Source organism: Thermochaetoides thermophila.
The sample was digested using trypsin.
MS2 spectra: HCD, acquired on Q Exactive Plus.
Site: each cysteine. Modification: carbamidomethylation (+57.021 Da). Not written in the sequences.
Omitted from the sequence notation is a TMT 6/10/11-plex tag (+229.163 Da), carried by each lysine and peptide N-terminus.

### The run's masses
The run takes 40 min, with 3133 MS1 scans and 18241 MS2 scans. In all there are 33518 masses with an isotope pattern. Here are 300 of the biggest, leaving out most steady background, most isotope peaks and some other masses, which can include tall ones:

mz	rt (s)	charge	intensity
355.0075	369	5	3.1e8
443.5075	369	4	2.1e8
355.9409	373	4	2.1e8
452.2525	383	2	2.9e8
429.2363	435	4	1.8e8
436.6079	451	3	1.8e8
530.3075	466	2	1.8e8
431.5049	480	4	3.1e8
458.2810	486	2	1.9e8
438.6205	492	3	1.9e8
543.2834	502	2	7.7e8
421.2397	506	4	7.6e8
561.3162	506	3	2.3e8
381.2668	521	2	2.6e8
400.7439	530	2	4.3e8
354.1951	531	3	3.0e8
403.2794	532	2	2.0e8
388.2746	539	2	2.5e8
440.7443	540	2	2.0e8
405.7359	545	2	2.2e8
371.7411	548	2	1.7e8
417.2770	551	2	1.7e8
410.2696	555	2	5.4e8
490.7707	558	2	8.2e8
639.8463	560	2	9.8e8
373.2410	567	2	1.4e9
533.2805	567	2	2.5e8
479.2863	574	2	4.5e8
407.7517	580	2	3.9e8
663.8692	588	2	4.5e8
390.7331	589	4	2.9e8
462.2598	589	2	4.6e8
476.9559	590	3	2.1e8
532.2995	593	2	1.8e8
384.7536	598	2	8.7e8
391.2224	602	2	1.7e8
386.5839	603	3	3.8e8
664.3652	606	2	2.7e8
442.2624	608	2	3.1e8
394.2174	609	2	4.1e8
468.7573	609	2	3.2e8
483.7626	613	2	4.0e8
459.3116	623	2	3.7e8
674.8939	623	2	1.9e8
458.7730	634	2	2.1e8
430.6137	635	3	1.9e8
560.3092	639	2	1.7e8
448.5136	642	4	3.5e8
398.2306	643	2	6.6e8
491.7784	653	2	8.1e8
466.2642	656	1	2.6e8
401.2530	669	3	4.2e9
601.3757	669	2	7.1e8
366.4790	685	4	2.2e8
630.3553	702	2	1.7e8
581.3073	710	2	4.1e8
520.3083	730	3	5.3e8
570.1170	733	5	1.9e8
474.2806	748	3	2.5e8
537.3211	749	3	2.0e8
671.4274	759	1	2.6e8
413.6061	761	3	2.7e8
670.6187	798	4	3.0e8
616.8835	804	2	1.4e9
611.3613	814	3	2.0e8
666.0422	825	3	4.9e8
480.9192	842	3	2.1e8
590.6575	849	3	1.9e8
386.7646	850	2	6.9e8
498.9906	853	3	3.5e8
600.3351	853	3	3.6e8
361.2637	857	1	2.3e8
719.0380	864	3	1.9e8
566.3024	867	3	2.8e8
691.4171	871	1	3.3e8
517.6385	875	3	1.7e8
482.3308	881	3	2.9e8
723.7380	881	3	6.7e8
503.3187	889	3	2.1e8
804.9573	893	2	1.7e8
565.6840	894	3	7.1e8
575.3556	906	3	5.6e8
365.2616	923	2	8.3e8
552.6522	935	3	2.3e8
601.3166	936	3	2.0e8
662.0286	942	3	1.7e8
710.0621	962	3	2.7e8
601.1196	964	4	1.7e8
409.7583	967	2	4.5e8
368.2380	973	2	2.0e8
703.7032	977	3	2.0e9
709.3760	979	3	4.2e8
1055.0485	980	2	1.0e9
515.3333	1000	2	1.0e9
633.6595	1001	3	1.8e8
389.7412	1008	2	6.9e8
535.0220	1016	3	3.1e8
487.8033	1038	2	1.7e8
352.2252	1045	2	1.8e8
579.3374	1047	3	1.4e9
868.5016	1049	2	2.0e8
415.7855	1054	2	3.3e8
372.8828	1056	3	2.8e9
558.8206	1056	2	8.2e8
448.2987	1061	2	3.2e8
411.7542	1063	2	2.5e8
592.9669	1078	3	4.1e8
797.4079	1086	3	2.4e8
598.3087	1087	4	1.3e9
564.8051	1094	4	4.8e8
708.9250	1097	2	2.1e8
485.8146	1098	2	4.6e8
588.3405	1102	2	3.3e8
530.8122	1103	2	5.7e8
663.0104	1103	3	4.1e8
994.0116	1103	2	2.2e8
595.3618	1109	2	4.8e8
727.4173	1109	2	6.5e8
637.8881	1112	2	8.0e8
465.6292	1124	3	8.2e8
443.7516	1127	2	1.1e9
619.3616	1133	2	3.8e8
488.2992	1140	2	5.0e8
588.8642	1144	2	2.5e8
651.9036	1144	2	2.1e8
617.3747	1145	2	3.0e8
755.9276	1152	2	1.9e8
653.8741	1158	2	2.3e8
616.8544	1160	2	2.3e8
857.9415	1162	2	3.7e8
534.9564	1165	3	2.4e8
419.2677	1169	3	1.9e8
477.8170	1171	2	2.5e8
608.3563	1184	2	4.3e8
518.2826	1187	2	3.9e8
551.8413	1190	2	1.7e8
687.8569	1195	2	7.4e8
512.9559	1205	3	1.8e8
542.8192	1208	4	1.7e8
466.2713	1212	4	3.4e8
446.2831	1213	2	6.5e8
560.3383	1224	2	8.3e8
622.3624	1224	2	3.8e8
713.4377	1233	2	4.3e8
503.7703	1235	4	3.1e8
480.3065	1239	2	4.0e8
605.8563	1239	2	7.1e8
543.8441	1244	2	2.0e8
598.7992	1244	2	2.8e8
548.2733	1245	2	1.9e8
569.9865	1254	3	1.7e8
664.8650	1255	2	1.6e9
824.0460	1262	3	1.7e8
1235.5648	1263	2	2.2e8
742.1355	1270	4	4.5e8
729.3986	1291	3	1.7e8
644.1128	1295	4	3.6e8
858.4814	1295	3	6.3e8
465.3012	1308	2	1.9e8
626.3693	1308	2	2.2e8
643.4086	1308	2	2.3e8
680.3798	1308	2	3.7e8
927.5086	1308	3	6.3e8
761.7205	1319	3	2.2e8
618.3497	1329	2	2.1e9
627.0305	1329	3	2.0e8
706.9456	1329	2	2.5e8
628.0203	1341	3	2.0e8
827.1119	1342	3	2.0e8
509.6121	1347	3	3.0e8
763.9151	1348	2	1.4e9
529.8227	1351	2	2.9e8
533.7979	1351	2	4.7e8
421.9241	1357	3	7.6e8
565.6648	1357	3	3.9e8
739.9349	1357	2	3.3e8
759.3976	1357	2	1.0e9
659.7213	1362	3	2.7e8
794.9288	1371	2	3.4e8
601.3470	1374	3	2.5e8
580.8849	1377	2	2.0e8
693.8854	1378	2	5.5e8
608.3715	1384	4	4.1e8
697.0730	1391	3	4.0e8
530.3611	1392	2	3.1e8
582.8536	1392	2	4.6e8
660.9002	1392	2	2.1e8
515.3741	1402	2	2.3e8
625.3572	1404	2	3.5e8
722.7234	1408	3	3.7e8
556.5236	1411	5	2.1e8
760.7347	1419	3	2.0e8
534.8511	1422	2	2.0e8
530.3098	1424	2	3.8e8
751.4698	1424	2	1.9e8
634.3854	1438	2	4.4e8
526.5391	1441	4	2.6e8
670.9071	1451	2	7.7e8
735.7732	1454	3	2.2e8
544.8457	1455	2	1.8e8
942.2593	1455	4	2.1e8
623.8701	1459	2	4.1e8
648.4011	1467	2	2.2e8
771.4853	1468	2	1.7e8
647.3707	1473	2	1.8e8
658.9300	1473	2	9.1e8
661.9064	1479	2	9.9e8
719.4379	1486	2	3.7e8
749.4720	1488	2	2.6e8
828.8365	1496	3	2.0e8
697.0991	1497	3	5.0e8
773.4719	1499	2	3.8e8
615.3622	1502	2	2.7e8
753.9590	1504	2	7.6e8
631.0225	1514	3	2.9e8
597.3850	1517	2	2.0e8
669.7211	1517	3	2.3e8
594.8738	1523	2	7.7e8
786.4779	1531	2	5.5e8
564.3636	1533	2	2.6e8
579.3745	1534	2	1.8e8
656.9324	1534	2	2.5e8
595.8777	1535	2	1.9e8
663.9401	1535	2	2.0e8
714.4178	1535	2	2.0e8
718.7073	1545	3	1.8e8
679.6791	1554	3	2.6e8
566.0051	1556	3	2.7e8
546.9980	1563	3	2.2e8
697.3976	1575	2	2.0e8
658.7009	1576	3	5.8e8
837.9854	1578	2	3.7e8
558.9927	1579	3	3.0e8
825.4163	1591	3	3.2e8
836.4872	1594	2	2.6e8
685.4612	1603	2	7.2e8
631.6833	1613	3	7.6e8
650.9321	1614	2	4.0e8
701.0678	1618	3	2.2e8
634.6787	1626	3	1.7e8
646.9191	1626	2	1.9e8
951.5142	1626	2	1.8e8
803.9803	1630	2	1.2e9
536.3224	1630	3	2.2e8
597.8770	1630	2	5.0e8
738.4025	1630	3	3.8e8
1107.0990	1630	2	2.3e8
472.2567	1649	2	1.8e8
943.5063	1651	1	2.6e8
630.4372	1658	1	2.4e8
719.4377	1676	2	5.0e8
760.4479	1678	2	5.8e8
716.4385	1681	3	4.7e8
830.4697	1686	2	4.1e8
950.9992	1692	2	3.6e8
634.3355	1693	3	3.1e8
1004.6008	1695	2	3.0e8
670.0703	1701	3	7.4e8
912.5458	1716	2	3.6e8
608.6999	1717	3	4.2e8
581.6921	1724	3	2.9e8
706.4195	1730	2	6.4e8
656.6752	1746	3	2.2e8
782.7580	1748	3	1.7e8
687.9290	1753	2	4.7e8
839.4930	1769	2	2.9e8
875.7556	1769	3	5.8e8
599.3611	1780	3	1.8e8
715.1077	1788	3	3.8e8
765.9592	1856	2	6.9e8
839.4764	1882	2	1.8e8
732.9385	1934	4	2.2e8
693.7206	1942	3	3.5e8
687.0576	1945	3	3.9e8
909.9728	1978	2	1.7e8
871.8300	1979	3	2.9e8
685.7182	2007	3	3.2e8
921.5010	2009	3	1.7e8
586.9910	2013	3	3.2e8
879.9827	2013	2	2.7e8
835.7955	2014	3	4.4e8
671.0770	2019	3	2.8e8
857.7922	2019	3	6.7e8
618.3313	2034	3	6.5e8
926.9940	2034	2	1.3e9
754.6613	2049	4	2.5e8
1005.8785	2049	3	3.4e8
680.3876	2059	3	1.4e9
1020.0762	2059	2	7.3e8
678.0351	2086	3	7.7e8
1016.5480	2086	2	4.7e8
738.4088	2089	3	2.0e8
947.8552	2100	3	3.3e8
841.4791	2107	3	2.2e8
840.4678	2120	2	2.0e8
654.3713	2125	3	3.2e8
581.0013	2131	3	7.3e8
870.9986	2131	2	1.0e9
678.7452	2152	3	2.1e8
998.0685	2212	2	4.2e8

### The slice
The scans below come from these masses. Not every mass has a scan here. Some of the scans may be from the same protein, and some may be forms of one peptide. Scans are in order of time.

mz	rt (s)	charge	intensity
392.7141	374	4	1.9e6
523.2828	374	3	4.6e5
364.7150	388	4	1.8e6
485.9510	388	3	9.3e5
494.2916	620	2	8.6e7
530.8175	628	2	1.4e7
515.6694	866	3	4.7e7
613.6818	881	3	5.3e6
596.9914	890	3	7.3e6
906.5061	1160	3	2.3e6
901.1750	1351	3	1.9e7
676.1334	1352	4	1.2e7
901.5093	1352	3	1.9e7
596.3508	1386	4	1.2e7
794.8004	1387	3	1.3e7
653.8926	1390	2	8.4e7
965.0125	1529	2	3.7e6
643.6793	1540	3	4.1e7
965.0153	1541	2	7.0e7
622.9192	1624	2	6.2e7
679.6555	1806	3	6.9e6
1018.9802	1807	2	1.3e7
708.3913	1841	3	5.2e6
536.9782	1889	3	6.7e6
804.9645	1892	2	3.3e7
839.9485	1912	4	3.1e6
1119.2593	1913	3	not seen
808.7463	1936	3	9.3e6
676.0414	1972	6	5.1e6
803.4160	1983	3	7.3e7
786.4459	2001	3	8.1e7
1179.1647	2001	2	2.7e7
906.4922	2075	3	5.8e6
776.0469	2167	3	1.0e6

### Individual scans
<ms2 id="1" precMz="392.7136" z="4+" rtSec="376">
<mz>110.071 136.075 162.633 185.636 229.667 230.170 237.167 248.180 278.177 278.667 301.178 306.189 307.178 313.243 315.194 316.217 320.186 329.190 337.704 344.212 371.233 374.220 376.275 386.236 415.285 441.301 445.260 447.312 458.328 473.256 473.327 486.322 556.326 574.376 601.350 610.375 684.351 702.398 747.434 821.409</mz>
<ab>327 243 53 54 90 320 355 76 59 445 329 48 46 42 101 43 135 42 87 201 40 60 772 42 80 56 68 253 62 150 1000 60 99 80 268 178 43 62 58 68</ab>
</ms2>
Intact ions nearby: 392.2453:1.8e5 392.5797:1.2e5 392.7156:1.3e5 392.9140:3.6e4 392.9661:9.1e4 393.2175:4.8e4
Candidate peptides:
  NEPNHHYAK, probability 0.99
Fragment annotation: Imm-H = 110.071 | Imm-Y = 136.075 | cleaved tag = 230.170 | a(1) = 316.217 | b(1) = 344.212 | y(4)++ = 374.220 | y(1) = 376.275 | a(2) = 445.260 | y(2) = 447.312 | b(2) = 473.256 | y(3) = 610.375 | b(4) = 684.351 | y(4) = 747.434 | b(5) = 821.409

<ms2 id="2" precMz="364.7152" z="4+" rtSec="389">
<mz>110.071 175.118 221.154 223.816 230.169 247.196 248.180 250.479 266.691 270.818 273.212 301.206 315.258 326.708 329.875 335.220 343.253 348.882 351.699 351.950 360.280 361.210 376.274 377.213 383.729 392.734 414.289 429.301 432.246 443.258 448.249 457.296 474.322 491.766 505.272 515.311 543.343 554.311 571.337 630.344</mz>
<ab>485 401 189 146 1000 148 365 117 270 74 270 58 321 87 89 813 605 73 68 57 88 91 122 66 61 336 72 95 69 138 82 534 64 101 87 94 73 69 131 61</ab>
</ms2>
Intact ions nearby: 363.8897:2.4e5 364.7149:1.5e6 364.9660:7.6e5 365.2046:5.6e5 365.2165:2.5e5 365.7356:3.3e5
Candidate peptides:
  LNNTDHKR, probability 0.98
Fragment annotation: Imm-H = 110.071 | y(1) = 175.118 | y(3)+++ = 223.816 | cleaved tag = 230.169 | y(2)++ = 266.691 | a(1) = 315.258 | y(3)-NH3++ = 326.708 | y(3)++ = 335.220 | b(1) = 343.253 | y(4)-H2O++ = 383.729 | y(4)++ = 392.734 | a(2) = 429.301 | y(5)++ = 443.258 | b(2) = 457.296 | y(6)-NH3++ = 491.766 | a(3) = 543.343 | b(3)-NH3 = 554.311 | b(3) = 571.337

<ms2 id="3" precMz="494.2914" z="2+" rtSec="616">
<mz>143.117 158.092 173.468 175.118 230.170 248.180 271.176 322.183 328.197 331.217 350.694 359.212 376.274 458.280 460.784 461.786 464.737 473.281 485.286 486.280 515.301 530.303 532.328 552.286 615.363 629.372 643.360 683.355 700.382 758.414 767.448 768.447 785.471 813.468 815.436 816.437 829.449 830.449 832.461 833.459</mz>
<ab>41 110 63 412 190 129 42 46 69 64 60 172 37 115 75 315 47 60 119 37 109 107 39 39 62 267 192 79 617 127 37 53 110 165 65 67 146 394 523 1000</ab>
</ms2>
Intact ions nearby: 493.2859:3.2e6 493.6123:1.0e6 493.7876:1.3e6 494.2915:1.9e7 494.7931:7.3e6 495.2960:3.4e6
Candidate peptides:
  EVGQGIR, probability 0.99
Fragment annotation: y(1)-NH3 = 158.092 | y(1) = 175.118 | cleaved tag = 230.170 | y(2)-NH3 = 271.176 | y(3)-NH3 = 328.197 | a(1) = 331.217 | b(1) = 359.212 | b(2) = 458.280 | y(4) = 473.281 | precursor-H2O++ = 485.286 | b(3) = 515.301 | y(5) = 530.303 | a(4) = 615.363 | y(6) = 629.372 | b(4) = 643.360 | b(5)-NH3 = 683.355 | b(5) = 700.382 | a(6) = 785.471 | b(6) = 813.468

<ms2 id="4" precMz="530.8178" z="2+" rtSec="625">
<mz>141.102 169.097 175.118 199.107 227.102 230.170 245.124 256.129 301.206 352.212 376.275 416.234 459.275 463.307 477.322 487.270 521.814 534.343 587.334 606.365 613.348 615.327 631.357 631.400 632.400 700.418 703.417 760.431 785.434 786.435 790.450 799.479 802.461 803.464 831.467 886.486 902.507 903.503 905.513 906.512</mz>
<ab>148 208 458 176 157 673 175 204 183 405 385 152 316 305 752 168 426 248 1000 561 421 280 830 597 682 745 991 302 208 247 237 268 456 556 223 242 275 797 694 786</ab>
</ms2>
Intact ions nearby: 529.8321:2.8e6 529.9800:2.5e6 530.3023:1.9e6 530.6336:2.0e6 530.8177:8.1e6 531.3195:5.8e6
Candidate peptides:
  AGSAAIVSR, probability 0.99
Fragment annotation: y(1) = 175.118 | cleaved tag = 230.170 | y(2)-NH3 = 245.124 | b(1) = 301.206 | y(7)++ = 352.212 | precursor-H2O++ = 521.814 | b(5) = 587.334 | b(6) = 700.418 | y(7) = 703.417 | y(8) = 760.431 | b(7) = 799.479
Probably co-isolated: SAAATPASPETK, 3+, precursor 530.30. Ions: y(1) = 376.275 | b(3) = 459.275 | y(2) = 477.322 | y(3) = 606.365 | b(5) = 631.357 | y(5) = 790.450 | b(8) = 886.486

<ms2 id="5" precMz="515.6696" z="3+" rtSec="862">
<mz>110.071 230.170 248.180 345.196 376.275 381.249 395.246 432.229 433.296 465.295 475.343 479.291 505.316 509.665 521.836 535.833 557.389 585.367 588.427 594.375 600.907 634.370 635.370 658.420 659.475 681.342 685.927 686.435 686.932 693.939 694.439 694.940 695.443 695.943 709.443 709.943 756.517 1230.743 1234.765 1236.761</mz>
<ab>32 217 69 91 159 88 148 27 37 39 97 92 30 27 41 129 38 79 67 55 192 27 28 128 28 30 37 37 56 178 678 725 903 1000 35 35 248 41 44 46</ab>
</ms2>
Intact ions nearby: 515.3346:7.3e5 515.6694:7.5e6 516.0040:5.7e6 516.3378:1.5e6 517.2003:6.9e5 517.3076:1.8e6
Candidate peptides:
  DSKPALVK, probability 0.99
Fragment annotation: cleaved tag = 230.170 | b(1) = 345.196 | y(1) = 376.275 | int(PALV) = 381.249 | b(3)++ = 395.246 | b(2) = 432.229 | y(2) = 475.343 | b(5)++ = 479.291 | precursor-H2O+++ = 509.665 | b(6)++ = 535.833 | y(6)++ = 557.389 | b(7)++ = 585.367 | y(3) = 588.427 | y(7)++ = 600.907 | y(5) = 756.517

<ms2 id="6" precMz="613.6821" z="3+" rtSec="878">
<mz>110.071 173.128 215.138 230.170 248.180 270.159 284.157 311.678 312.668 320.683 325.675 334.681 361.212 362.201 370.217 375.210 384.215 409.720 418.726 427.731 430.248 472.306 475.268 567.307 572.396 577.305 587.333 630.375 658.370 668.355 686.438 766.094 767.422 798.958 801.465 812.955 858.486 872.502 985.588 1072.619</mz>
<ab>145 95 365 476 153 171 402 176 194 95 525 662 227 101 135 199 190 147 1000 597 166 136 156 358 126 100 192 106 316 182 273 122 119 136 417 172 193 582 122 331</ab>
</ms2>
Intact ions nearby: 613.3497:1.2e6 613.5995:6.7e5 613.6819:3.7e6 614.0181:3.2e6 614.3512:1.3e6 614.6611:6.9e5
Candidate peptides:
  EAHTVSIADNKPV, probability 0.99
Fragment annotation: Imm-H = 110.071 | y(2) = 215.138 | cleaved tag = 230.170 | b(3)++ = 284.157 | b(4)-H2O++ = 325.675 | b(4)++ = 334.681 | b(5)-H2O++ = 375.210 | b(5)++ = 384.215 | b(6)-H2O++ = 418.726 | b(6)++ = 427.731 | b(2) = 430.248 | int(NK) = 472.306 | b(7)-H2O++ = 475.268 | b(3) = 567.307 | y(3) = 572.396 | b(9)++ = 577.305 | int(DNK) = 587.333 | int(ADNK) = 658.370 | b(4) = 668.355 | y(4) = 686.438 | b(5) = 767.422 | y(5) = 801.465 | b(11)++ = 812.955 | y(6) = 872.502 | y(7) = 985.588 | y(8) = 1072.619

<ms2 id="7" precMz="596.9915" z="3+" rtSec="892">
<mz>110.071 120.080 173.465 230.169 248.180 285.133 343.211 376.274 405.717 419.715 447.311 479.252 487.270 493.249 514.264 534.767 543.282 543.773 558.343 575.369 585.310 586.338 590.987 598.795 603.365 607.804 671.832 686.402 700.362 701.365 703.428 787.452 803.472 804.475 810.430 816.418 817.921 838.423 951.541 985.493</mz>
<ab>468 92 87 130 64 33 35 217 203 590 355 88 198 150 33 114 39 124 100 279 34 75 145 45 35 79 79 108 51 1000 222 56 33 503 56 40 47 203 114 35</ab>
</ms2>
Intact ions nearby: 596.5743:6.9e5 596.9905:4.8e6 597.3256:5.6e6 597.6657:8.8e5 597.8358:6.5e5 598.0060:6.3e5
Candidate peptides:
  AADVDHFTQQAK, probability 0.99
Fragment annotation: Imm-H = 110.071 | Imm-F = 120.080 | cleaved tag = 230.169 | int(HF) = 285.133 | y(1) = 376.274 | b(6)++ = 419.715 | y(2) = 447.311 | b(3) = 487.270 | b(7)++ = 493.249 | b(8)-H2O++ = 534.767 | b(8)++ = 543.773 | y(3)-NH3 = 558.343 | y(3) = 575.369 | b(4) = 586.338 | precursor-H2O+++ = 590.987 | b(9)-H2O++ = 598.795 | b(9)++ = 607.804 | b(10)++ = 671.832 | y(4)-NH3 = 686.402 | y(10)-H2O++ = 700.362 | b(5) = 701.365 | y(4) = 703.428 | y(5)-NH3 = 787.452 | y(5) = 804.475 | a(6) = 810.430 | b(6) = 838.423 | y(6) = 951.541 | b(7) = 985.493

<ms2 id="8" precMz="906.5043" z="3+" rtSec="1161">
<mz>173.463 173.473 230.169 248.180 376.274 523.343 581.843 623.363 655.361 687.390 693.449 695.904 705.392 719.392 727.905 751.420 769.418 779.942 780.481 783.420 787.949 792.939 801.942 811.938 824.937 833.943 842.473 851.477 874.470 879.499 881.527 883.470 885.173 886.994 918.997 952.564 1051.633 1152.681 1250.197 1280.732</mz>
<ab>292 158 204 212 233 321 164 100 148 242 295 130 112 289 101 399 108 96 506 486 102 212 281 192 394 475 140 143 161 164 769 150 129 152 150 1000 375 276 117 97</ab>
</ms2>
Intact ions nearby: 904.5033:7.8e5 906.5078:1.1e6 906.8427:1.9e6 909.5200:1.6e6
Candidate peptides:
  KGVSSTSGM[Oxidation]QQTVATSGLFK, probability 0.99
Fragment annotation: cleaved tag = 230.169 | y(1) = 376.274 | y(2) = 523.343 | b(8)++ = 581.843 | b(9)++ = 655.361 | y(4) = 693.449 | b(10)++ = 719.392 | y(12)-H2O++ = 769.418 | y(5) = 780.481 | b(11)++ = 783.420 | b(12)-H2O++ = 824.937 | b(12)++ = 833.943 | b(13)-H2O++ = 874.470 | y(6) = 881.527 | b(13)++ = 883.470 | precursor-CH4SO+++ = 885.173 | b(14)++ = 918.997 | y(7) = 952.564 | y(8) = 1051.633 | y(9) = 1152.681 | y(10) = 1280.732

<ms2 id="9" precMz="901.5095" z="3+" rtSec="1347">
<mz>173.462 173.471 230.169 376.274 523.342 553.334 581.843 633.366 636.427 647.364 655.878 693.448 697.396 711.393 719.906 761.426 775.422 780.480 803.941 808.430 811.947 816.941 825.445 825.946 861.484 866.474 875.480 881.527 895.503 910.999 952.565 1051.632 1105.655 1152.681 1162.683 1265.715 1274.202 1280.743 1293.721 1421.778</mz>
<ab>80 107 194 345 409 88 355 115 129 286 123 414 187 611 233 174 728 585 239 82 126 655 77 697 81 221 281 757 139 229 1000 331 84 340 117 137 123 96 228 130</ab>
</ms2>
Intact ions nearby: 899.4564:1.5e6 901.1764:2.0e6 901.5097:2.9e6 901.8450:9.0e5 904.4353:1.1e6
Candidate peptides:
  KGVSSTSGMQQTVATSGLFK selected as M+1, probability 0.99
Fragment annotation: cleaved tag = 230.169 | y(1) = 376.274 | y(2) = 523.342 | b(7)++ = 553.334 | b(8)++ = 581.843 | y(3) = 636.427 | b(9)++ = 647.364 | y(4) = 693.448 | b(10)++ = 711.393 | b(11)++ = 775.422 | y(5) = 780.480 | b(12)-H2O++ = 816.941 | b(12)++ = 825.946 | b(13)-H2O++ = 866.474 | b(13)++ = 875.480 | y(6) = 881.527 | precursor-NH3+++ = 895.503 | b(14)++ = 910.999 | y(7) = 952.565 | y(8) = 1051.632 | b(7) = 1105.655 | y(9) = 1152.681 | b(8) = 1162.683 | y(10) = 1280.743 | b(9) = 1293.721 | b(10) = 1421.778

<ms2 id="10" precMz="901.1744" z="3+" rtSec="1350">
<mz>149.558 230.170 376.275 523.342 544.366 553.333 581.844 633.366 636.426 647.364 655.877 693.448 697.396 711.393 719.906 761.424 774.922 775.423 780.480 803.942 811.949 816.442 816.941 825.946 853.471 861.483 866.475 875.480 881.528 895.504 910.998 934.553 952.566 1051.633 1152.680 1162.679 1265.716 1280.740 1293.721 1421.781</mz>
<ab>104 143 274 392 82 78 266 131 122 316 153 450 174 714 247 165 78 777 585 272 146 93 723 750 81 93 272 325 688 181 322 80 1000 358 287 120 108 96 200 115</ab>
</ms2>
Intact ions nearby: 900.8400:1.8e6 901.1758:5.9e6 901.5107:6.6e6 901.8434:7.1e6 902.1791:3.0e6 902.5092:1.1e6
Against scan 8, the neutral mass is about 15.99 Da lighter. Recurring here: that scan's y(2), y(4), y(5), y(6), y(7), y(8), y(9) and y(10). Moved by the same mass, divided by the ion's charge: scan 8's b(9)++ to 647.364, b(10)++ to 711.393, b(11)++ to 775.423, b(12)++ to 825.946, b(13)++ to 875.480.
Candidate peptides:
  KGVSSTSGMQQTVATSGLFK, probability 0.99
Fragment annotation: cleaved tag = 230.170 | y(1) = 376.275 | y(2) = 523.342 | b(7)++ = 553.333 | b(8)++ = 581.844 | y(3) = 636.426 | b(9)++ = 647.364 | y(4) = 693.448 | b(10)++ = 711.393 | y(12)-H2O++ = 761.424 | b(11)++ = 775.423 | y(5) = 780.480 | b(12)-H2O++ = 816.941 | b(12)++ = 825.946 | b(13)-H2O++ = 866.475 | b(13)++ = 875.480 | y(6) = 881.528 | precursor-NH3+++ = 895.504 | b(14)++ = 910.998 | y(7)-H2O = 934.553 | y(7) = 952.566 | y(8) = 1051.633 | y(9) = 1152.680 | b(8) = 1162.679 | y(10) = 1280.740 | b(9) = 1293.721 | b(10) = 1421.781

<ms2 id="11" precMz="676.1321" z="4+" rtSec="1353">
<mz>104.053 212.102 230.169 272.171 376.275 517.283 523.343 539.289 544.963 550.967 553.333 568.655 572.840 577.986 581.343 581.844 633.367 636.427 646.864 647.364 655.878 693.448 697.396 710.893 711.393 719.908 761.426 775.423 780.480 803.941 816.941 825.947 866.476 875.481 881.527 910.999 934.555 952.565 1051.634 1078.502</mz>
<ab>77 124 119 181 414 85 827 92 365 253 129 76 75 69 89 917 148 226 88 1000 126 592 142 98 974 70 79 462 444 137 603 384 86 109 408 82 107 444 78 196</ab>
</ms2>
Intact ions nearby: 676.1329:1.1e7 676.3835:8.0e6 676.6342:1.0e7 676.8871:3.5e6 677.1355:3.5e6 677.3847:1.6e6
The same neutral mass as scan 10, in a different charge state and at about the same time. Recurring here: scan 10's y(1), y(2), y(3), y(4), y(5), y(6), y(7) and y(8).
Candidate peptides:
  KGVSSTSGMQQTVATSGLFK, probability 0.99
Fragment annotation: Imm-M = 104.053 | cleaved tag = 230.169 | y(1) = 376.275 | y(2) = 523.343 | b(7)++ = 553.333 | b(8)-H2O++ = 572.840 | b(8)++ = 581.844 | y(3) = 636.427 | b(9)++ = 647.364 | y(4) = 693.448 | b(10)++ = 711.393 | b(11)++ = 775.423 | y(5) = 780.480 | b(12)-H2O++ = 816.941 | b(12)++ = 825.947 | b(13)-H2O++ = 866.476 | b(13)++ = 875.481 | y(6) = 881.527 | b(14)++ = 910.999 | y(7)-H2O = 934.555 | y(7) = 952.565 | y(8) = 1051.634

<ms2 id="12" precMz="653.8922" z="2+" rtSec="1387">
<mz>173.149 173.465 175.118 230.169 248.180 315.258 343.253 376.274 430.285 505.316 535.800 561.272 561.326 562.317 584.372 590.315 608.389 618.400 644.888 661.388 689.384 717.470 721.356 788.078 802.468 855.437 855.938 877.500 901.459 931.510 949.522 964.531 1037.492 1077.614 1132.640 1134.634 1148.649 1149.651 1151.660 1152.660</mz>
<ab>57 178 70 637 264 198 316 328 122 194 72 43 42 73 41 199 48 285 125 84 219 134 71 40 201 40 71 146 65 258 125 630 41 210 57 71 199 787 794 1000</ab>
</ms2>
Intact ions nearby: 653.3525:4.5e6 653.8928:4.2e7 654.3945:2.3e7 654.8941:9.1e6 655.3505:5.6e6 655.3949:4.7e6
Candidate peptides:
  LSCVLEK, probability 0.99
Fragment annotation: cleaved tag = 230.169 | a(1) = 315.258 | b(1) = 343.253 | y(1) = 376.274 | b(2) = 430.285 | y(2) = 505.316 | a(3) = 562.317 | b(3) = 590.315 | y(3) = 618.400 | precursor-H2O++ = 644.888 | a(4) = 661.388 | b(4) = 689.384 | y(4) = 717.470 | b(5) = 802.468 | y(5) = 877.500 | b(6) = 931.510 | y(6) = 964.531

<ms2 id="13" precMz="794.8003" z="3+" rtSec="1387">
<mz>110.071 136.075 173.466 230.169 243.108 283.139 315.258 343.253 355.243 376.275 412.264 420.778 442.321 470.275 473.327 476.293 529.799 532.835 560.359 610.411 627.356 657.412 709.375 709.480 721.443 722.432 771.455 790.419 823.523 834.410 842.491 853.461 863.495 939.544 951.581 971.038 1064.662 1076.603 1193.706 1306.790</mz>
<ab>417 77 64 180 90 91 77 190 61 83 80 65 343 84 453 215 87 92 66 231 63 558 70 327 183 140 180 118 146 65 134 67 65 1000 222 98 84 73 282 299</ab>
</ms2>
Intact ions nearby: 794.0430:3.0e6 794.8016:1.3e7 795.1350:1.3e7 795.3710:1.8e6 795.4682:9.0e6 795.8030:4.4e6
Candidate peptides:
  IVPAVNQIELHPANPSPK, probability 0.99
Fragment annotation: Imm-H = 110.071 | cleaved tag = 230.169 | int(NQ) = 243.108 | int(PAN) = 283.139 | a(1) = 315.258 | b(1) = 343.253 | y(1) = 376.275 | b(2) = 442.321 | y(7)++ = 470.275 | y(2) = 473.327 | y(8)-H2O++ = 529.799 | y(3) = 560.359 | b(4) = 610.411 | y(4) = 657.412 | b(5) = 709.480 | b(11)++ = 722.432 | y(5) = 771.455 | b(6) = 823.523 | y(6) = 842.491 | b(14)++ = 863.495 | y(7) = 939.544 | b(7) = 951.581 | y(16)++ = 971.038 | b(8) = 1064.662 | y(8) = 1076.603 | b(9) = 1193.706 | b(10) = 1306.790

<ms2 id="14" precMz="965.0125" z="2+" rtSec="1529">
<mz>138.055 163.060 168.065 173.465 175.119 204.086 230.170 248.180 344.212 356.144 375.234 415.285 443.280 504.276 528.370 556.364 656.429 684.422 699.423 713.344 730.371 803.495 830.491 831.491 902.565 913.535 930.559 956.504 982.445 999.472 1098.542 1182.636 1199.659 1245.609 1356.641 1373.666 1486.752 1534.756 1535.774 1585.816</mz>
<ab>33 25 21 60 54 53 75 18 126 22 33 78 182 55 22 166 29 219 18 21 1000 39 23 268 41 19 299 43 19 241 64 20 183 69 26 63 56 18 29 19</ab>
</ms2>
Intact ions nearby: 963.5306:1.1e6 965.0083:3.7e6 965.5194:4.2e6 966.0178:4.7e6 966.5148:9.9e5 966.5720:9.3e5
Candidate peptides:
  NVIQFVPGDPEEVTR, probability 0.99
Fragment annotation: y(1) = 175.119 | cleaved tag = 230.170 | b(1) = 344.212 | int(PEE) = 356.144 | y(3) = 375.234 | a(2) = 415.285 | b(2) = 443.280 | y(4) = 504.276 | a(3) = 528.370 | b(3) = 556.364 | a(4) = 656.429 | b(4) = 684.422 | y(6)-NH3 = 713.344 | y(6) = 730.371 | a(5) = 803.495 | b(5) = 831.491 | a(6) = 902.565 | b(6)-NH3 = 913.535 | b(6) = 930.559 | precursor-NH3++ = 956.504 | y(9)-NH3 = 982.445 | y(9) = 999.472 | y(10) = 1098.542 | b(9)-NH3 = 1182.636 | b(9) = 1199.659 | y(11) = 1245.609 | y(12)-NH3 = 1356.641 | y(12) = 1373.666 | y(13) = 1486.752 | y(14) = 1585.816

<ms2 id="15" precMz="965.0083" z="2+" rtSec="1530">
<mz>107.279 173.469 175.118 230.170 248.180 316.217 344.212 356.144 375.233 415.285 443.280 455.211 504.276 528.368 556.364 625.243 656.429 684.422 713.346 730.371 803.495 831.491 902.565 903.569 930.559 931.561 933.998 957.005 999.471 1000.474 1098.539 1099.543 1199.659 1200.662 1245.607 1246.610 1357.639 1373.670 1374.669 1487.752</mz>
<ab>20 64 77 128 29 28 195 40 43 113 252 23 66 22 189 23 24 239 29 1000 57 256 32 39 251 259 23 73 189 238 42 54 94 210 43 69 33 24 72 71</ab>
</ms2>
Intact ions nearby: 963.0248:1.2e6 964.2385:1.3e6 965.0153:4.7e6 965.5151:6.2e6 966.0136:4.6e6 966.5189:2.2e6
Same precursor as scan 14 and at about the same time. Shared peaks include that scan's y(1), y(3), y(4), y(6), y(9), y(10), y(11) and y(12).
Candidate peptides:
  NVIQFVPGDPEEVTR, probability 0.90
Fragment annotation: y(1) = 175.118 | cleaved tag = 230.170 | a(1) = 316.217 | b(1) = 344.212 | int(PEE) = 356.144 | y(3) = 375.233 | a(2) = 415.285 | b(2) = 443.280 | int(PEEV) = 455.211 | y(4) = 504.276 | a(3) = 528.368 | b(3) = 556.364 | int(PGDPEE) = 625.243 | a(4) = 656.429 | b(4) = 684.422 | y(6)-NH3 = 713.346 | y(6) = 730.371 | a(5) = 803.495 | b(5) = 831.491 | a(6) = 902.565 | b(6) = 930.559 | b(6) isotope = 931.561 | y(9) = 999.471 | y(9) isotope = 1000.474 | y(10) = 1098.539 | y(10) isotope = 1099.543 | b(9) = 1199.659 | y(11) = 1245.607 | y(12) = 1373.670

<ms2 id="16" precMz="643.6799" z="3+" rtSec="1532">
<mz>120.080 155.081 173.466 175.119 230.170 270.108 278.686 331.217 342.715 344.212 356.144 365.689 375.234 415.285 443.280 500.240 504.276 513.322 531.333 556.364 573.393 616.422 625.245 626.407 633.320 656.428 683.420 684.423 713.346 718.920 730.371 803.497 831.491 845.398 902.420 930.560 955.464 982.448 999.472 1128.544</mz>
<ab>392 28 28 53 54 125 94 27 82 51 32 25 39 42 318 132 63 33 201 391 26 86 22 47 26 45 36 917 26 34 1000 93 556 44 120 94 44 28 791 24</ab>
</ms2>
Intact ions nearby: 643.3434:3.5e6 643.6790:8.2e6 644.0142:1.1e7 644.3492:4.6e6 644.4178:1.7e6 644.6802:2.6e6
Same neutral mass as scan 14, at another charge and at about the same time. The peaks in common include that scan's b(4), b(5), b(6), y(1), y(3), y(4), y(6) and y(9).
Candidate peptides:
  NVIQFVPGDPEEVTR, probability 0.99
Fragment annotation: Imm-F = 120.080 | int(PG) = 155.081 | y(1) = 175.119 | cleaved tag = 230.170 | int(PGD) = 270.108 | b(1) = 344.212 | int(PEE) = 356.144 | y(6)++ = 365.689 | y(3) = 375.234 | a(2) = 415.285 | b(2) = 443.280 | y(9)++ = 500.240 | y(4) = 504.276 | b(3) = 556.364 | int(PGDPEE) = 625.245 | y(5) = 633.320 | a(4) = 656.428 | b(4) = 684.423 | y(6)-NH3 = 713.346 | y(6) = 730.371 | a(5) = 803.497 | b(5) = 831.491 | y(7) = 845.398 | y(8) = 902.420 | b(6) = 930.560 | y(9)-NH3 = 982.448 | y(9) = 999.472

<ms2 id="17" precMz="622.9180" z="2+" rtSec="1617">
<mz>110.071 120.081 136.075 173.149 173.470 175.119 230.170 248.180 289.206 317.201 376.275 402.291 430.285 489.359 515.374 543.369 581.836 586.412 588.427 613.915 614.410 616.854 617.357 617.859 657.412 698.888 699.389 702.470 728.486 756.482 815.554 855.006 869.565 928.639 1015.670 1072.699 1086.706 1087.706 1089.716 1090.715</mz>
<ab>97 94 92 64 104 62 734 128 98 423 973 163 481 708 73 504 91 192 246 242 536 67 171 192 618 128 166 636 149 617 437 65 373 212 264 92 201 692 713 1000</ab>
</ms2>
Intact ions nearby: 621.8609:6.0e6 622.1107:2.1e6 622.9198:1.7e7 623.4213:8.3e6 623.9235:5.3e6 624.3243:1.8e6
Candidate peptides:
  SLLNVIK, probability 0.99
Fragment annotation: cleaved tag = 230.170 | a(1) = 289.206 | b(1) = 317.201 | y(1) = 376.275 | a(2) = 402.291 | b(2) = 430.285 | y(2) = 489.359 | a(3) = 515.374 | b(3) = 543.369 | y(3) = 588.427 | precursor-H2O++ = 613.915 | precursor-NH3++ = 614.410 | b(4) = 657.412 | y(4) = 702.470 | a(5) = 728.486 | b(5) = 756.482 | y(5) = 815.554 | b(6) = 869.565 | y(6) = 928.639

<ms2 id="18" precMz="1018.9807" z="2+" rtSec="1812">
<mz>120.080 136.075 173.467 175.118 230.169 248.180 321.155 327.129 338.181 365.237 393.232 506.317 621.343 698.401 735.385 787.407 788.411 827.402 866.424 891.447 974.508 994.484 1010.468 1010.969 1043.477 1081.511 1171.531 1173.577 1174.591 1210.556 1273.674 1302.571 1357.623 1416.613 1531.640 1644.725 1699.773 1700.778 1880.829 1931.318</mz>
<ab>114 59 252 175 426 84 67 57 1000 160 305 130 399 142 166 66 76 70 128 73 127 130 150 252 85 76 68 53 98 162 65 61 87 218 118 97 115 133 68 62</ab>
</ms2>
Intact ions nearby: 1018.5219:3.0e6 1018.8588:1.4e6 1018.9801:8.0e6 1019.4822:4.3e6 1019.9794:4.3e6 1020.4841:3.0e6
Candidate peptides:
  YLDNMQSEFLNDYR, probability 0.99
Fragment annotation: Imm-F = 120.080 | Imm-Y = 136.075 | y(1) = 175.118 | cleaved tag = 230.169 | y(2)-NH3 = 321.155 | y(2) = 338.181 | a(1) = 365.237 | b(1) = 393.232 | b(2) = 506.317 | b(3) = 621.343 | b(4) = 735.385 | y(6) = 827.402 | b(5) = 866.424 | b(6) = 994.484 | precursor-NH3++ = 1010.468 | precursor-NH3++ isotope = 1010.969 | y(8) = 1043.477 | b(7) = 1081.511 | y(9) = 1171.531 | b(8) = 1210.556 | y(10) = 1302.571 | b(9) = 1357.623 | y(11) = 1416.613 | y(12) = 1531.640 | y(13) = 1644.725 | b(12) = 1699.773 | b(12) isotope = 1700.778
Probably co-isolated: APATQFEVAQPPNDAISAIDFAPEAPR, 3+, precursor 1018.19. Ions: b(5) = 698.401 | y(7) = 787.407 | b(7) = 974.508 | y(11) = 1173.577

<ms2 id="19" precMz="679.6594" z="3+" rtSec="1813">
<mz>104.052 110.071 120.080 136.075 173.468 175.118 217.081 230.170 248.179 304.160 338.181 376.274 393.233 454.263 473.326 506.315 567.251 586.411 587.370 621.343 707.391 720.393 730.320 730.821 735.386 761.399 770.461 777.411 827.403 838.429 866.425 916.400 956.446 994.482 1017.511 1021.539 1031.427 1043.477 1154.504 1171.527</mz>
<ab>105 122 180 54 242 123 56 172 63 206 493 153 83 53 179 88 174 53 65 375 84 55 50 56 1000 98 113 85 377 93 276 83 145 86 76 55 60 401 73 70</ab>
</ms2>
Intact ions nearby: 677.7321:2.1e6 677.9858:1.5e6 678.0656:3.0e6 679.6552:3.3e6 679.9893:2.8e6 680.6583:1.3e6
The same neutral mass as scan 18, at another charge and at about the same time. Recurring here: scan 18's b(4), b(5), b(6), y(1), y(2), y(6), y(8) and y(9).
Candidate peptides:
  YLDNMQSEFLNDYR, probability 0.99
Fragment annotation: Imm-M = 104.052 | Imm-F = 120.080 | Imm-Y = 136.075 | y(1) = 175.118 | int(SE) = 217.081 | cleaved tag = 230.170 | y(2) = 338.181 | b(1) = 393.233 | b(2) = 506.315 | y(4) = 567.251 | b(3) = 621.343 | a(4) = 707.391 | b(4) = 735.386 | y(6) = 827.403 | a(5) = 838.429 | b(5) = 866.425 | y(7) = 956.446 | b(6) = 994.482 | y(8) = 1043.477 | y(9)-NH3 = 1154.504 | y(9) = 1171.527

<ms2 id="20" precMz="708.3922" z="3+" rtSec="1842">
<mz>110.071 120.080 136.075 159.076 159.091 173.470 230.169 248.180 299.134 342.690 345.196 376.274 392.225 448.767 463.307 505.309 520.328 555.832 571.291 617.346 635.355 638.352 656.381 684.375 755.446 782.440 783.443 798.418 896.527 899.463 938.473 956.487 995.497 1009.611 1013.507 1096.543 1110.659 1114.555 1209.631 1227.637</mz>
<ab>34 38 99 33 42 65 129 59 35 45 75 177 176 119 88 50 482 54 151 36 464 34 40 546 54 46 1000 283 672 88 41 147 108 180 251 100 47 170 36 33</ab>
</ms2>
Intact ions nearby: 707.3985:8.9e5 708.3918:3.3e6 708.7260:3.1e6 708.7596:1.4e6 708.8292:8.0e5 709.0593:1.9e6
Candidate peptides:
  DPELVLLTGGTYDGSK, probability 0.99
Fragment annotation: Imm-Y = 136.075 | int(TG) = 159.076 | cleaved tag = 230.169 | b(1) = 345.196 | y(1) = 376.274 | y(2) = 463.307 | y(3) = 520.328 | b(3) = 571.291 | y(4)-H2O = 617.346 | y(4) = 635.355 | a(4) = 656.381 | b(4) = 684.375 | a(5) = 755.446 | b(5) = 783.443 | y(5) = 798.418 | b(6) = 896.527 | y(6) = 899.463 | y(7)-H2O = 938.473 | y(7) = 956.487 | y(8)-H2O = 995.497 | b(7) = 1009.611 | y(8) = 1013.507 | y(9)-H2O = 1096.543 | b(8) = 1110.659 | y(9) = 1114.555 | y(10)-H2O = 1209.631 | y(10) = 1227.637

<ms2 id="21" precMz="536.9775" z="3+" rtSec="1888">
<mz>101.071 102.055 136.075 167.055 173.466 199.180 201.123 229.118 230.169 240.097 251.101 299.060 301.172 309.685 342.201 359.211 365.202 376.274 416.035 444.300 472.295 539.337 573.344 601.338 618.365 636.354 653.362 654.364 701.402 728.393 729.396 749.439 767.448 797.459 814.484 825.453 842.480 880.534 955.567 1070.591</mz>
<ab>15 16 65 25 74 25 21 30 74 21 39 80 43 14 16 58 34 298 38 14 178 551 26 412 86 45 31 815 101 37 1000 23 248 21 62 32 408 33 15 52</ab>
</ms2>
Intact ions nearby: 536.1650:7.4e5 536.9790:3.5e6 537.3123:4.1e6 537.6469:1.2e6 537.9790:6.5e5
Candidate peptides:
  ELEQLLDYK, probability 0.99
Fragment annotation: Imm-Q = 101.071 | Imm-E = 102.055 | Imm-Y = 136.075 | int(LD-CO) = 201.123 | int(LD) = 229.118 | cleaved tag = 230.169 | int(LLD) = 342.201 | b(1) = 359.211 | y(1) = 376.274 | a(2) = 444.300 | b(2) = 472.295 | y(2) = 539.337 | a(3) = 573.344 | b(3) = 601.338 | y(3)-H2O = 636.354 | y(3) = 654.364 | a(4) = 701.402 | b(4) = 729.396 | y(4)-H2O = 749.439 | y(4) = 767.448 | a(5) = 814.484 | b(5)-NH3 = 825.453 | b(5) = 842.480 | y(5) = 880.534 | b(6) = 955.567 | b(7) = 1070.591

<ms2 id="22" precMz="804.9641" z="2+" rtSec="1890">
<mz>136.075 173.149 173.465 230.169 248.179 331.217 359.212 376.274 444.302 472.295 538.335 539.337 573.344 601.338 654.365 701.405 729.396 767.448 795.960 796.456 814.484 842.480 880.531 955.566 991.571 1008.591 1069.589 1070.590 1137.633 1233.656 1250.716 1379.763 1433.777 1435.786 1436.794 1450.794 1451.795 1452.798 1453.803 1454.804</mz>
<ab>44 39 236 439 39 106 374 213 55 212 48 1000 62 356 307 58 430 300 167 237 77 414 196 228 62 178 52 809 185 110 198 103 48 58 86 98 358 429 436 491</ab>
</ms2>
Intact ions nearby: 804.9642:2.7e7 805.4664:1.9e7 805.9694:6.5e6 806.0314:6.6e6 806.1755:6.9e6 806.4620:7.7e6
The same neutral mass as scan 21, in a different charge state and at about the same time. Recurring here: scan 21's b(5), b(6), b(7), y(1), y(2), y(3), y(4) and y(5).
Candidate peptides:
  ELEQLLDYK, probability 0.99
Fragment annotation: Imm-Y = 136.075 | cleaved tag = 230.169 | a(1) = 331.217 | b(1) = 359.212 | y(1) = 376.274 | a(2) = 444.302 | b(2) = 472.295 | y(2) = 539.337 | a(3) = 573.344 | b(3) = 601.338 | y(3) = 654.365 | a(4) = 701.405 | b(4) = 729.396 | y(4) = 767.448 | precursor-H2O++ = 795.960 | precursor-NH3++ = 796.456 | a(5) = 814.484 | b(5) = 842.480 | y(5) = 880.531 | b(6) = 955.566 | y(6)-NH3 = 991.571 | y(6) = 1008.591 | b(7) = 1070.590 | y(7) = 1137.633 | b(8) = 1233.656 | y(8) = 1250.716

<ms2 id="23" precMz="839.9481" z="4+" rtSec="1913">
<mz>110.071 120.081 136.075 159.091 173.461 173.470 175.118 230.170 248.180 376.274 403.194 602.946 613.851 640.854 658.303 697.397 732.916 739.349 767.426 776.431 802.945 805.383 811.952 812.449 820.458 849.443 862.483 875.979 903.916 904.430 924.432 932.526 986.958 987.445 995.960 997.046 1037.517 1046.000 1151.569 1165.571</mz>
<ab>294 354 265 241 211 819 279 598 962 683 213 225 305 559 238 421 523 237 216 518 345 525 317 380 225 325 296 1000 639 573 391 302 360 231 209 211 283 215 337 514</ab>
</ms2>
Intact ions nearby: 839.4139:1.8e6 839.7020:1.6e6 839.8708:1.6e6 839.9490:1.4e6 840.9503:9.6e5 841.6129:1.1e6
Candidate peptides:
  YKTENWIASAQLQAQGALNASYWQR selected as M+1, probability 0.95
Fragment annotation: Imm-Y = 136.075 | Imm-W = 159.091 | y(1) = 175.118 | cleaved tag = 230.170 | b(6)++ = 640.854 | b(7)++ = 697.397 | b(8)++ = 732.916 | y(5) = 739.349 | b(9)-H2O++ = 767.426 | b(9)++ = 776.431 | b(10)-H2O++ = 802.945 | b(10)++ = 811.952 | b(10)++ isotope = 812.449 | b(11)++ = 875.979 | y(7) = 924.432 | b(12)++ = 932.526 | y(8) = 1037.517 | y(10) = 1165.571

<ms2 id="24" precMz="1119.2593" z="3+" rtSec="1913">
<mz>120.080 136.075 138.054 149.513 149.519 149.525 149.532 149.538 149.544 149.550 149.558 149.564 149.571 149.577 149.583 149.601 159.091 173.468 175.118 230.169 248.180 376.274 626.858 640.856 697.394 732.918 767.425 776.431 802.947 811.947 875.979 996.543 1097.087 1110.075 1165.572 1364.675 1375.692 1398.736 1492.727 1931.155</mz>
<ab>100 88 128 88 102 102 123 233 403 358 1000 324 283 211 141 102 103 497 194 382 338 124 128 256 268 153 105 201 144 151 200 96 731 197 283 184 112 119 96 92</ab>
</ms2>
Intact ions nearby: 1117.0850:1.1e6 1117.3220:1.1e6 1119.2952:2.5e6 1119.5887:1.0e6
Candidate peptides:
  YKTENWIASAQLQAQGALNASYWQR, probability 0.90
Fragment annotation: Imm-Y = 136.075 | Imm-W = 159.091 | y(1) = 175.118 | cleaved tag = 230.169 | b(6)++ = 640.856 | b(7)++ = 697.394 | b(8)++ = 732.918 | b(9)-H2O++ = 767.425 | b(9)++ = 776.431 | b(10)-H2O++ = 802.947 | b(10)++ = 811.947 | b(11)++ = 875.979 | b(13)++ = 996.543 | y(10) = 1165.572 | y(12) = 1364.675 | y(13) = 1492.727

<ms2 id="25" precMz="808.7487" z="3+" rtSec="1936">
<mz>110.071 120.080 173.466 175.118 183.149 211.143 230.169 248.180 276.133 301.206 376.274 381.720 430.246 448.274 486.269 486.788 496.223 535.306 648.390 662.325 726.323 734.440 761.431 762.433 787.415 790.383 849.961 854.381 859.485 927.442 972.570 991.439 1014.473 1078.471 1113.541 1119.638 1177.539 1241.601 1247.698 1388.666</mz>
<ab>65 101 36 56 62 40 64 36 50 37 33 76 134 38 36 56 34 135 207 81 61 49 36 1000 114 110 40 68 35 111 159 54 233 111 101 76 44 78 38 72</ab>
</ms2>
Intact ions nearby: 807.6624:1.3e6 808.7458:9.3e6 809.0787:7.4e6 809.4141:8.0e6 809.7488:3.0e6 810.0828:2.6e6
Candidate peptides:
  AFSLNPLFQVSHQFAM[Oxidation]GER, probability 0.99
Fragment annotation: Imm-H = 110.071 | Imm-F = 120.080 | y(1) = 175.118 | int(PL-CO) = 183.149 | int(PL) = 211.143 | cleaved tag = 230.169 | int(FQ) = 276.133 | b(1) = 301.206 | b(2) = 448.274 | int(PLFQ) = 486.269 | y(8)++ = 496.223 | b(3) = 535.306 | b(4) = 648.390 | y(6)-CH4SO = 662.325 | y(6) = 726.323 | a(5) = 734.440 | b(5) = 762.433 | precursor-CH4SO+++ = 787.415 | y(7)-CH4SO = 790.383 | b(13)++ = 849.961 | y(7) = 854.381 | b(6) = 859.485 | y(8)-CH4SO = 927.442 | b(7) = 972.570 | y(8) = 991.439 | y(9)-CH4SO = 1014.473 | y(9) = 1078.471 | y(10)-CH4SO = 1113.541 | b(8) = 1119.638 | y(10) = 1177.539 | y(11)-CH4SO = 1241.601 | b(9) = 1247.698 | y(12)-CH4SO = 1388.666

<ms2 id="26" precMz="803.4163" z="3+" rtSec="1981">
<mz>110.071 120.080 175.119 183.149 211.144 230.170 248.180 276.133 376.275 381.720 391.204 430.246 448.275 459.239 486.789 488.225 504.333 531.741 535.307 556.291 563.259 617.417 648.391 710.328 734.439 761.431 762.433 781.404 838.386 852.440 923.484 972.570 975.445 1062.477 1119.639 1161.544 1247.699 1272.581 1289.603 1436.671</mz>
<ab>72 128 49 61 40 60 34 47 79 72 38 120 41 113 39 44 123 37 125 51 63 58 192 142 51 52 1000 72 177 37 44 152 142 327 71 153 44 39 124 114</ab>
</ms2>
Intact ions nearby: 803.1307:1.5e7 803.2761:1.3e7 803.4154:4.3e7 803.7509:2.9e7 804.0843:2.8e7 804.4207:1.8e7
Compared with scan 25, this peptide measures about 16.00 Da lighter. Recurring here: scan 25's b(2), b(3), b(4), b(5), b(7), b(8), b(9) and y(1). Shifted by that mass, divided by the ion's charge: scan 25's y(6) to 710.328, y(7) to 838.386, y(8) to 975.445, y(8)++ to 488.225, y(9) to 1062.477.
Candidate peptides:
  AFSLNPLFQVSHQFAMGER, probability 0.99
Fragment annotation: Imm-H = 110.071 | Imm-F = 120.080 | y(1) = 175.119 | int(PL-CO) = 183.149 | int(PL) = 211.144 | cleaved tag = 230.170 | int(FQ) = 276.133 | b(2) = 448.275 | y(8)++ = 488.225 | y(9)++ = 531.741 | b(3) = 535.307 | y(5) = 563.259 | b(4) = 648.391 | y(6) = 710.328 | a(5) = 734.439 | b(5) = 762.433 | y(7) = 838.386 | b(7) = 972.570 | y(8) = 975.445 | y(9) = 1062.477 | b(8) = 1119.639 | y(10) = 1161.544 | b(9) = 1247.699 | y(11)-NH3 = 1272.581 | y(11) = 1289.603 | y(12) = 1436.671

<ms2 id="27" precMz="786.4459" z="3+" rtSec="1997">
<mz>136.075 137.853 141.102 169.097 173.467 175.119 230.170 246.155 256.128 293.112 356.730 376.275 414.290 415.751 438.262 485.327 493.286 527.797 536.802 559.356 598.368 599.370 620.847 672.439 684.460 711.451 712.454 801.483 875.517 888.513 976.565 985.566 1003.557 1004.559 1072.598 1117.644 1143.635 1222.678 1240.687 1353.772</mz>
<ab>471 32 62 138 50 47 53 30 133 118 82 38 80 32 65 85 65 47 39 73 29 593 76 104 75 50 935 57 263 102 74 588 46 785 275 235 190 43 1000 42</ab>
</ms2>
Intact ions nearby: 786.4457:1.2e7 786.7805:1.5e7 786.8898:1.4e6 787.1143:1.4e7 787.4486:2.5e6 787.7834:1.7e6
Candidate peptides:
  AIANLYELPASPSELSLIAR, probability 0.99
Fragment annotation: Imm-Y = 136.075 | int(PA-CO) = 141.102 | int(PA) = 169.097 | y(1) = 175.119 | cleaved tag = 230.170 | y(2) = 246.155 | int(PAS) = 256.128 | int(YE) = 293.112 | b(2) = 414.290 | b(3) = 485.327 | y(9)++ = 493.286 | y(10)-H2O++ = 527.797 | y(10)++ = 536.802 | y(5) = 559.356 | b(4) = 599.370 | y(12)++ = 620.847 | y(6) = 672.439 | a(5) = 684.460 | b(5) = 712.454 | y(7) = 801.483 | b(6) = 875.517 | y(8) = 888.513 | a(7) = 976.565 | y(9) = 985.566 | b(7) = 1004.559 | y(10) = 1072.598 | b(8) = 1117.644 | y(11) = 1143.635 | y(12)-H2O = 1222.678 | y(12) = 1240.687 | y(13) = 1353.772

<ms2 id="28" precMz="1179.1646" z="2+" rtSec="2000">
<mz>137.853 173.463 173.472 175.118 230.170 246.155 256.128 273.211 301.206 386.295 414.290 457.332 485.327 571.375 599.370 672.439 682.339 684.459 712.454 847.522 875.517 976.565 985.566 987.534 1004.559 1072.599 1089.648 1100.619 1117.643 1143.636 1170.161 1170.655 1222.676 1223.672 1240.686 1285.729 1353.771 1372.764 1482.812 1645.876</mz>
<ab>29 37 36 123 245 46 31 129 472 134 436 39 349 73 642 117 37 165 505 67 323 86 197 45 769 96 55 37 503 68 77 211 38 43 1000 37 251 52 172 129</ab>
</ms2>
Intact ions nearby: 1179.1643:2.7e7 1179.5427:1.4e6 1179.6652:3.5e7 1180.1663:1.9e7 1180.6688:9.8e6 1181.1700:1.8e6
Same neutral mass as scan 27, at another charge and at about the same time. The peaks in common include that scan's y(1), y(2), y(6), y(9), y(10), y(11), y(12) and y(13).
Candidate peptides:
  AIANLYELPASPSELSLIAR, probability 0.99
Fragment annotation: y(1) = 175.118 | cleaved tag = 230.170 | y(2) = 246.155 | int(PAS) = 256.128 | a(1) = 273.211 | b(1) = 301.206 | a(2) = 386.295 | b(2) = 414.290 | a(3) = 457.332 | b(3) = 485.327 | a(4) = 571.375 | b(4) = 599.370 | y(6) = 672.439 | a(5) = 684.459 | b(5) = 712.454 | a(6) = 847.522 | b(6) = 875.517 | a(7) = 976.565 | y(9) = 985.566 | b(7)-NH3 = 987.534 | b(7) = 1004.559 | y(10) = 1072.599 | a(8) = 1089.648 | b(8)-NH3 = 1100.619 | b(8) = 1117.643 | y(11) = 1143.636 | precursor-H2O++ = 1170.161 | precursor-NH3++ = 1170.655 | y(12)-H2O = 1222.676 | y(12)-H2O isotope = 1223.672 | y(12) = 1240.686 | b(10) = 1285.729 | y(13) = 1353.771 | b(11) = 1372.764 | y(14) = 1482.812 | y(15) = 1645.876

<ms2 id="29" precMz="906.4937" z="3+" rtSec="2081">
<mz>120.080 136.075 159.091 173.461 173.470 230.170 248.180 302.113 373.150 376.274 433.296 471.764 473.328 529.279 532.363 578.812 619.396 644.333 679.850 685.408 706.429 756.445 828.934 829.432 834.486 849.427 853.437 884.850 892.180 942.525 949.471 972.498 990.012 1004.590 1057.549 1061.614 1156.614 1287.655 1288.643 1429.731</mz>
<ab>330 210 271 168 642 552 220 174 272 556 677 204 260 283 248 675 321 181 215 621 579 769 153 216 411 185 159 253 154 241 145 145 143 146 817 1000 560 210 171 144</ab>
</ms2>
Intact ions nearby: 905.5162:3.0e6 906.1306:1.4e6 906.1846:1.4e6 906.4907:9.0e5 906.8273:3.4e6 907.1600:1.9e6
Candidate peptides:
  QDLVAWDVMAANIGVAQSSVGK, probability 0.99
Fragment annotation: Imm-W = 159.091 | cleaved tag = 230.170 | int(WD) = 302.113 | int(AWD) = 373.150 | y(1) = 376.274 | y(2) = 433.296 | y(3) = 532.363 | y(4) = 619.396 | b(4) = 685.408 | y(5) = 706.429 | b(5) = 756.445 | y(6) = 834.486 | b(6) = 942.525 | y(8) = 1004.590 | b(7) = 1057.549 | y(9) = 1061.614 | b(8) = 1156.614 | b(9) = 1287.655 | b(11) = 1429.731

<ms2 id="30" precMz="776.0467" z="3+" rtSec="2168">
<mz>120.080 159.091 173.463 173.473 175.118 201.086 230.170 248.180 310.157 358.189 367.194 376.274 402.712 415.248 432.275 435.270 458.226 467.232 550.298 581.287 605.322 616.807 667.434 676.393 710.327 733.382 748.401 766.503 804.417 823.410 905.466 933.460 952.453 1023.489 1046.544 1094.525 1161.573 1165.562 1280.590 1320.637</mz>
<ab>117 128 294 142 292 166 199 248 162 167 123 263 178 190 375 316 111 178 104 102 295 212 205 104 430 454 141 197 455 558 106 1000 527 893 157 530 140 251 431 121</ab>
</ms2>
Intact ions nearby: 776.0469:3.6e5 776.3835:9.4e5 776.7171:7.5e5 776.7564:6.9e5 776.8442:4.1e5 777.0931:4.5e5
Candidate peptides:
  NAW[Trp->Kynurenin]QAEIDAAAELCDFLR, probability 0.90
Fragment annotation: Imm-F = 120.080 | Imm-W = 159.091 | y(1) = 175.118 | int(AE) = 201.086 | cleaved tag = 230.170 | b(2) = 415.248 | y(3) = 435.270 | y(4) = 550.298 | b(3) = 605.322 | y(5) = 710.327 | b(4) = 733.382 | b(5) = 804.417 | y(6) = 823.410 | a(6) = 905.466 | b(6) = 933.460 | y(7) = 952.453 | y(8) = 1023.489 | b(7) = 1046.544 | y(9) = 1094.525 | b(8) = 1161.573 | y(10) = 1165.562 | y(11) = 1280.590

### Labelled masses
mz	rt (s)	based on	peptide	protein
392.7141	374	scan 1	NEPNHHYAK	L-glutamate gamma-semialdehyde dehydrogenase (G0SEX2)
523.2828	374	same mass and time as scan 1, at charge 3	NEPNHHYAK	L-glutamate gamma-semialdehyde dehydrogenase (G0SEX2)
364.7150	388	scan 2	LNNTDHKR	Reductase-like protein (G0S725)
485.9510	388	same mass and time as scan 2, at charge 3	LNNTDHKR	Reductase-like protein (G0S725)
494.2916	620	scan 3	EVGQGIR	Reductase-like protein (G0S725)
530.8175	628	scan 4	AGSAAIVSR	L-glutamate gamma-semialdehyde dehydrogenase (G0SEX2)
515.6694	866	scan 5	DSKPALVK	Endocytosis protein 3 (G0S8K3)
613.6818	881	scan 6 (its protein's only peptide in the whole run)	EAHTVSIADNKPV	60S ribosomal protein l21-like protein (G0S0Z3) (rests on one peptide)
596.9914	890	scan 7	AADVDHFTQQAK	Translocase of outer membrane 40 kDa subunit (G0S7S2)
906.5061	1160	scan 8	KGVSSTSGM[Oxidation]QQTVATSGLFK	Diphosphomevalonate decarboxylase (G0S3G3)
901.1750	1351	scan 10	KGVSSTSGMQQTVATSGLFK	Diphosphomevalonate decarboxylase (G0S3G3)
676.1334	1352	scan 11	KGVSSTSGMQQTVATSGLFK	Diphosphomevalonate decarboxylase (G0S3G3)
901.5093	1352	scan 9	KGVSSTSGMQQTVATSGLFK selected as M+1	Diphosphomevalonate decarboxylase (G0S3G3)
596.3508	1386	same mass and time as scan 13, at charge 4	IVPAVNQIELHPANPSPK	Reductase-like protein (G0S725)
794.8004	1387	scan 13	IVPAVNQIELHPANPSPK	Reductase-like protein (G0S725)
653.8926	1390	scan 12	LSCVLEK	Translocase of outer membrane 40 kDa subunit (G0S7S2)
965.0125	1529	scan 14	NVIQFVPGDPEEVTR	L-glutamate gamma-semialdehyde dehydrogenase (G0SEX2)
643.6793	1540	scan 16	NVIQFVPGDPEEVTR	L-glutamate gamma-semialdehyde dehydrogenase (G0SEX2)
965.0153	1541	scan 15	NVIQFVPGDPEEVTR	L-glutamate gamma-semialdehyde dehydrogenase (G0SEX2)
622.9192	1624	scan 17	SLLNVIK	Methionine aminopeptidase 2 (G0SEA9)
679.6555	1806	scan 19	YLDNMQSEFLNDYR	Methionine aminopeptidase 2 (G0SEA9)
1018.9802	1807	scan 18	YLDNMQSEFLNDYR	Methionine aminopeptidase 2 (G0SEA9)
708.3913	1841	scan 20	DPELVLLTGGTYDGSK	L-glutamate gamma-semialdehyde dehydrogenase (G0SEX2)
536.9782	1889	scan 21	ELEQLLDYK	Endocytosis protein 3 (G0S8K3)
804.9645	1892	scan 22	ELEQLLDYK	Endocytosis protein 3 (G0S8K3)
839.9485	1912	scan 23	YKTENWIASAQLQAQGALNASYWQR selected as M+1	Translocase of outer membrane 40 kDa subunit (G0S7S2)
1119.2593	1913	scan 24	YKTENWIASAQLQAQGALNASYWQR	Translocase of outer membrane 40 kDa subunit (G0S7S2)
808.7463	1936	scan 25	AFSLNPLFQVSHQFAM[Oxidation]GER	Translocase of outer membrane 40 kDa subunit (G0S7S2)
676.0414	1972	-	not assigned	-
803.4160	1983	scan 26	AFSLNPLFQVSHQFAMGER	Translocase of outer membrane 40 kDa subunit (G0S7S2)
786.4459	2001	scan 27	AIANLYELPASPSELSLIAR	Diphosphomevalonate decarboxylase (G0S3G3)
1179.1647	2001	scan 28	AIANLYELPASPSELSLIAR	Diphosphomevalonate decarboxylase (G0S3G3)
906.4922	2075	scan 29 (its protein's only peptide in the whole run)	QDLVAWDVMAANIGVAQSSVGK	Uncharacterized protein (G0SFJ7) (rests on one peptide)
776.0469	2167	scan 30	NAW[Trp->Kynurenin]QAEIDAAAELCDFLR	L-glutamate gamma-semialdehyde dehydrogenase (G0SEX2)

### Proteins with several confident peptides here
- Scans 1, 4, 14, 15, 16, 20 and 30: 5 peptides of L-glutamate gamma-semialdehyde dehydrogenase (CTHT_0060010, G0SEX2, Chaetomium thermophilum). These scans cover residues 15-23, 137-154, 241-255, 395-410 and 523-531 of its 1051 residues.
- Scans 2, 3 and 13: 3 peptides of Reductase-like protein (CTHT_0035900, G0S725, Chaetomium thermophilum). These scans cover residues 60-66, 81-88 and 170-187 of its 298 residues.
- Scans 5, 21 and 22: 2 peptides of Endocytosis protein 3 (CTHT_0038390, G0S8K3, Chaetomium thermophilum). These scans cover residues 321-328 and 330-338 of its 400 residues.
- Scans 7, 12, 23, 24, 25 and 26: 4 peptides of Translocase of outer membrane 40 kDa subunit (CTHT_0028620, G0S7S2, Chaetomium thermophilum). These scans cover residues 71-89, 216-240, 294-300 and 311-322 of its 347 residues.
- Scans 8, 9, 10, 11, 27 and 28: 2 peptides of Diphosphomevalonate decarboxylase (CTHT_0020910, G0S3G3, Chaetomium thermophilum). These scans cover residues 135-154 and 208-227 of its 394 residues.
- Scans 17, 18 and 19: 2 peptides of Methionine aminopeptidase 2 (CTHT_0063100, G0SEA9, Chaetomium thermophilum). These scans cover residues 117-130 and 367-373 of its 444 residues.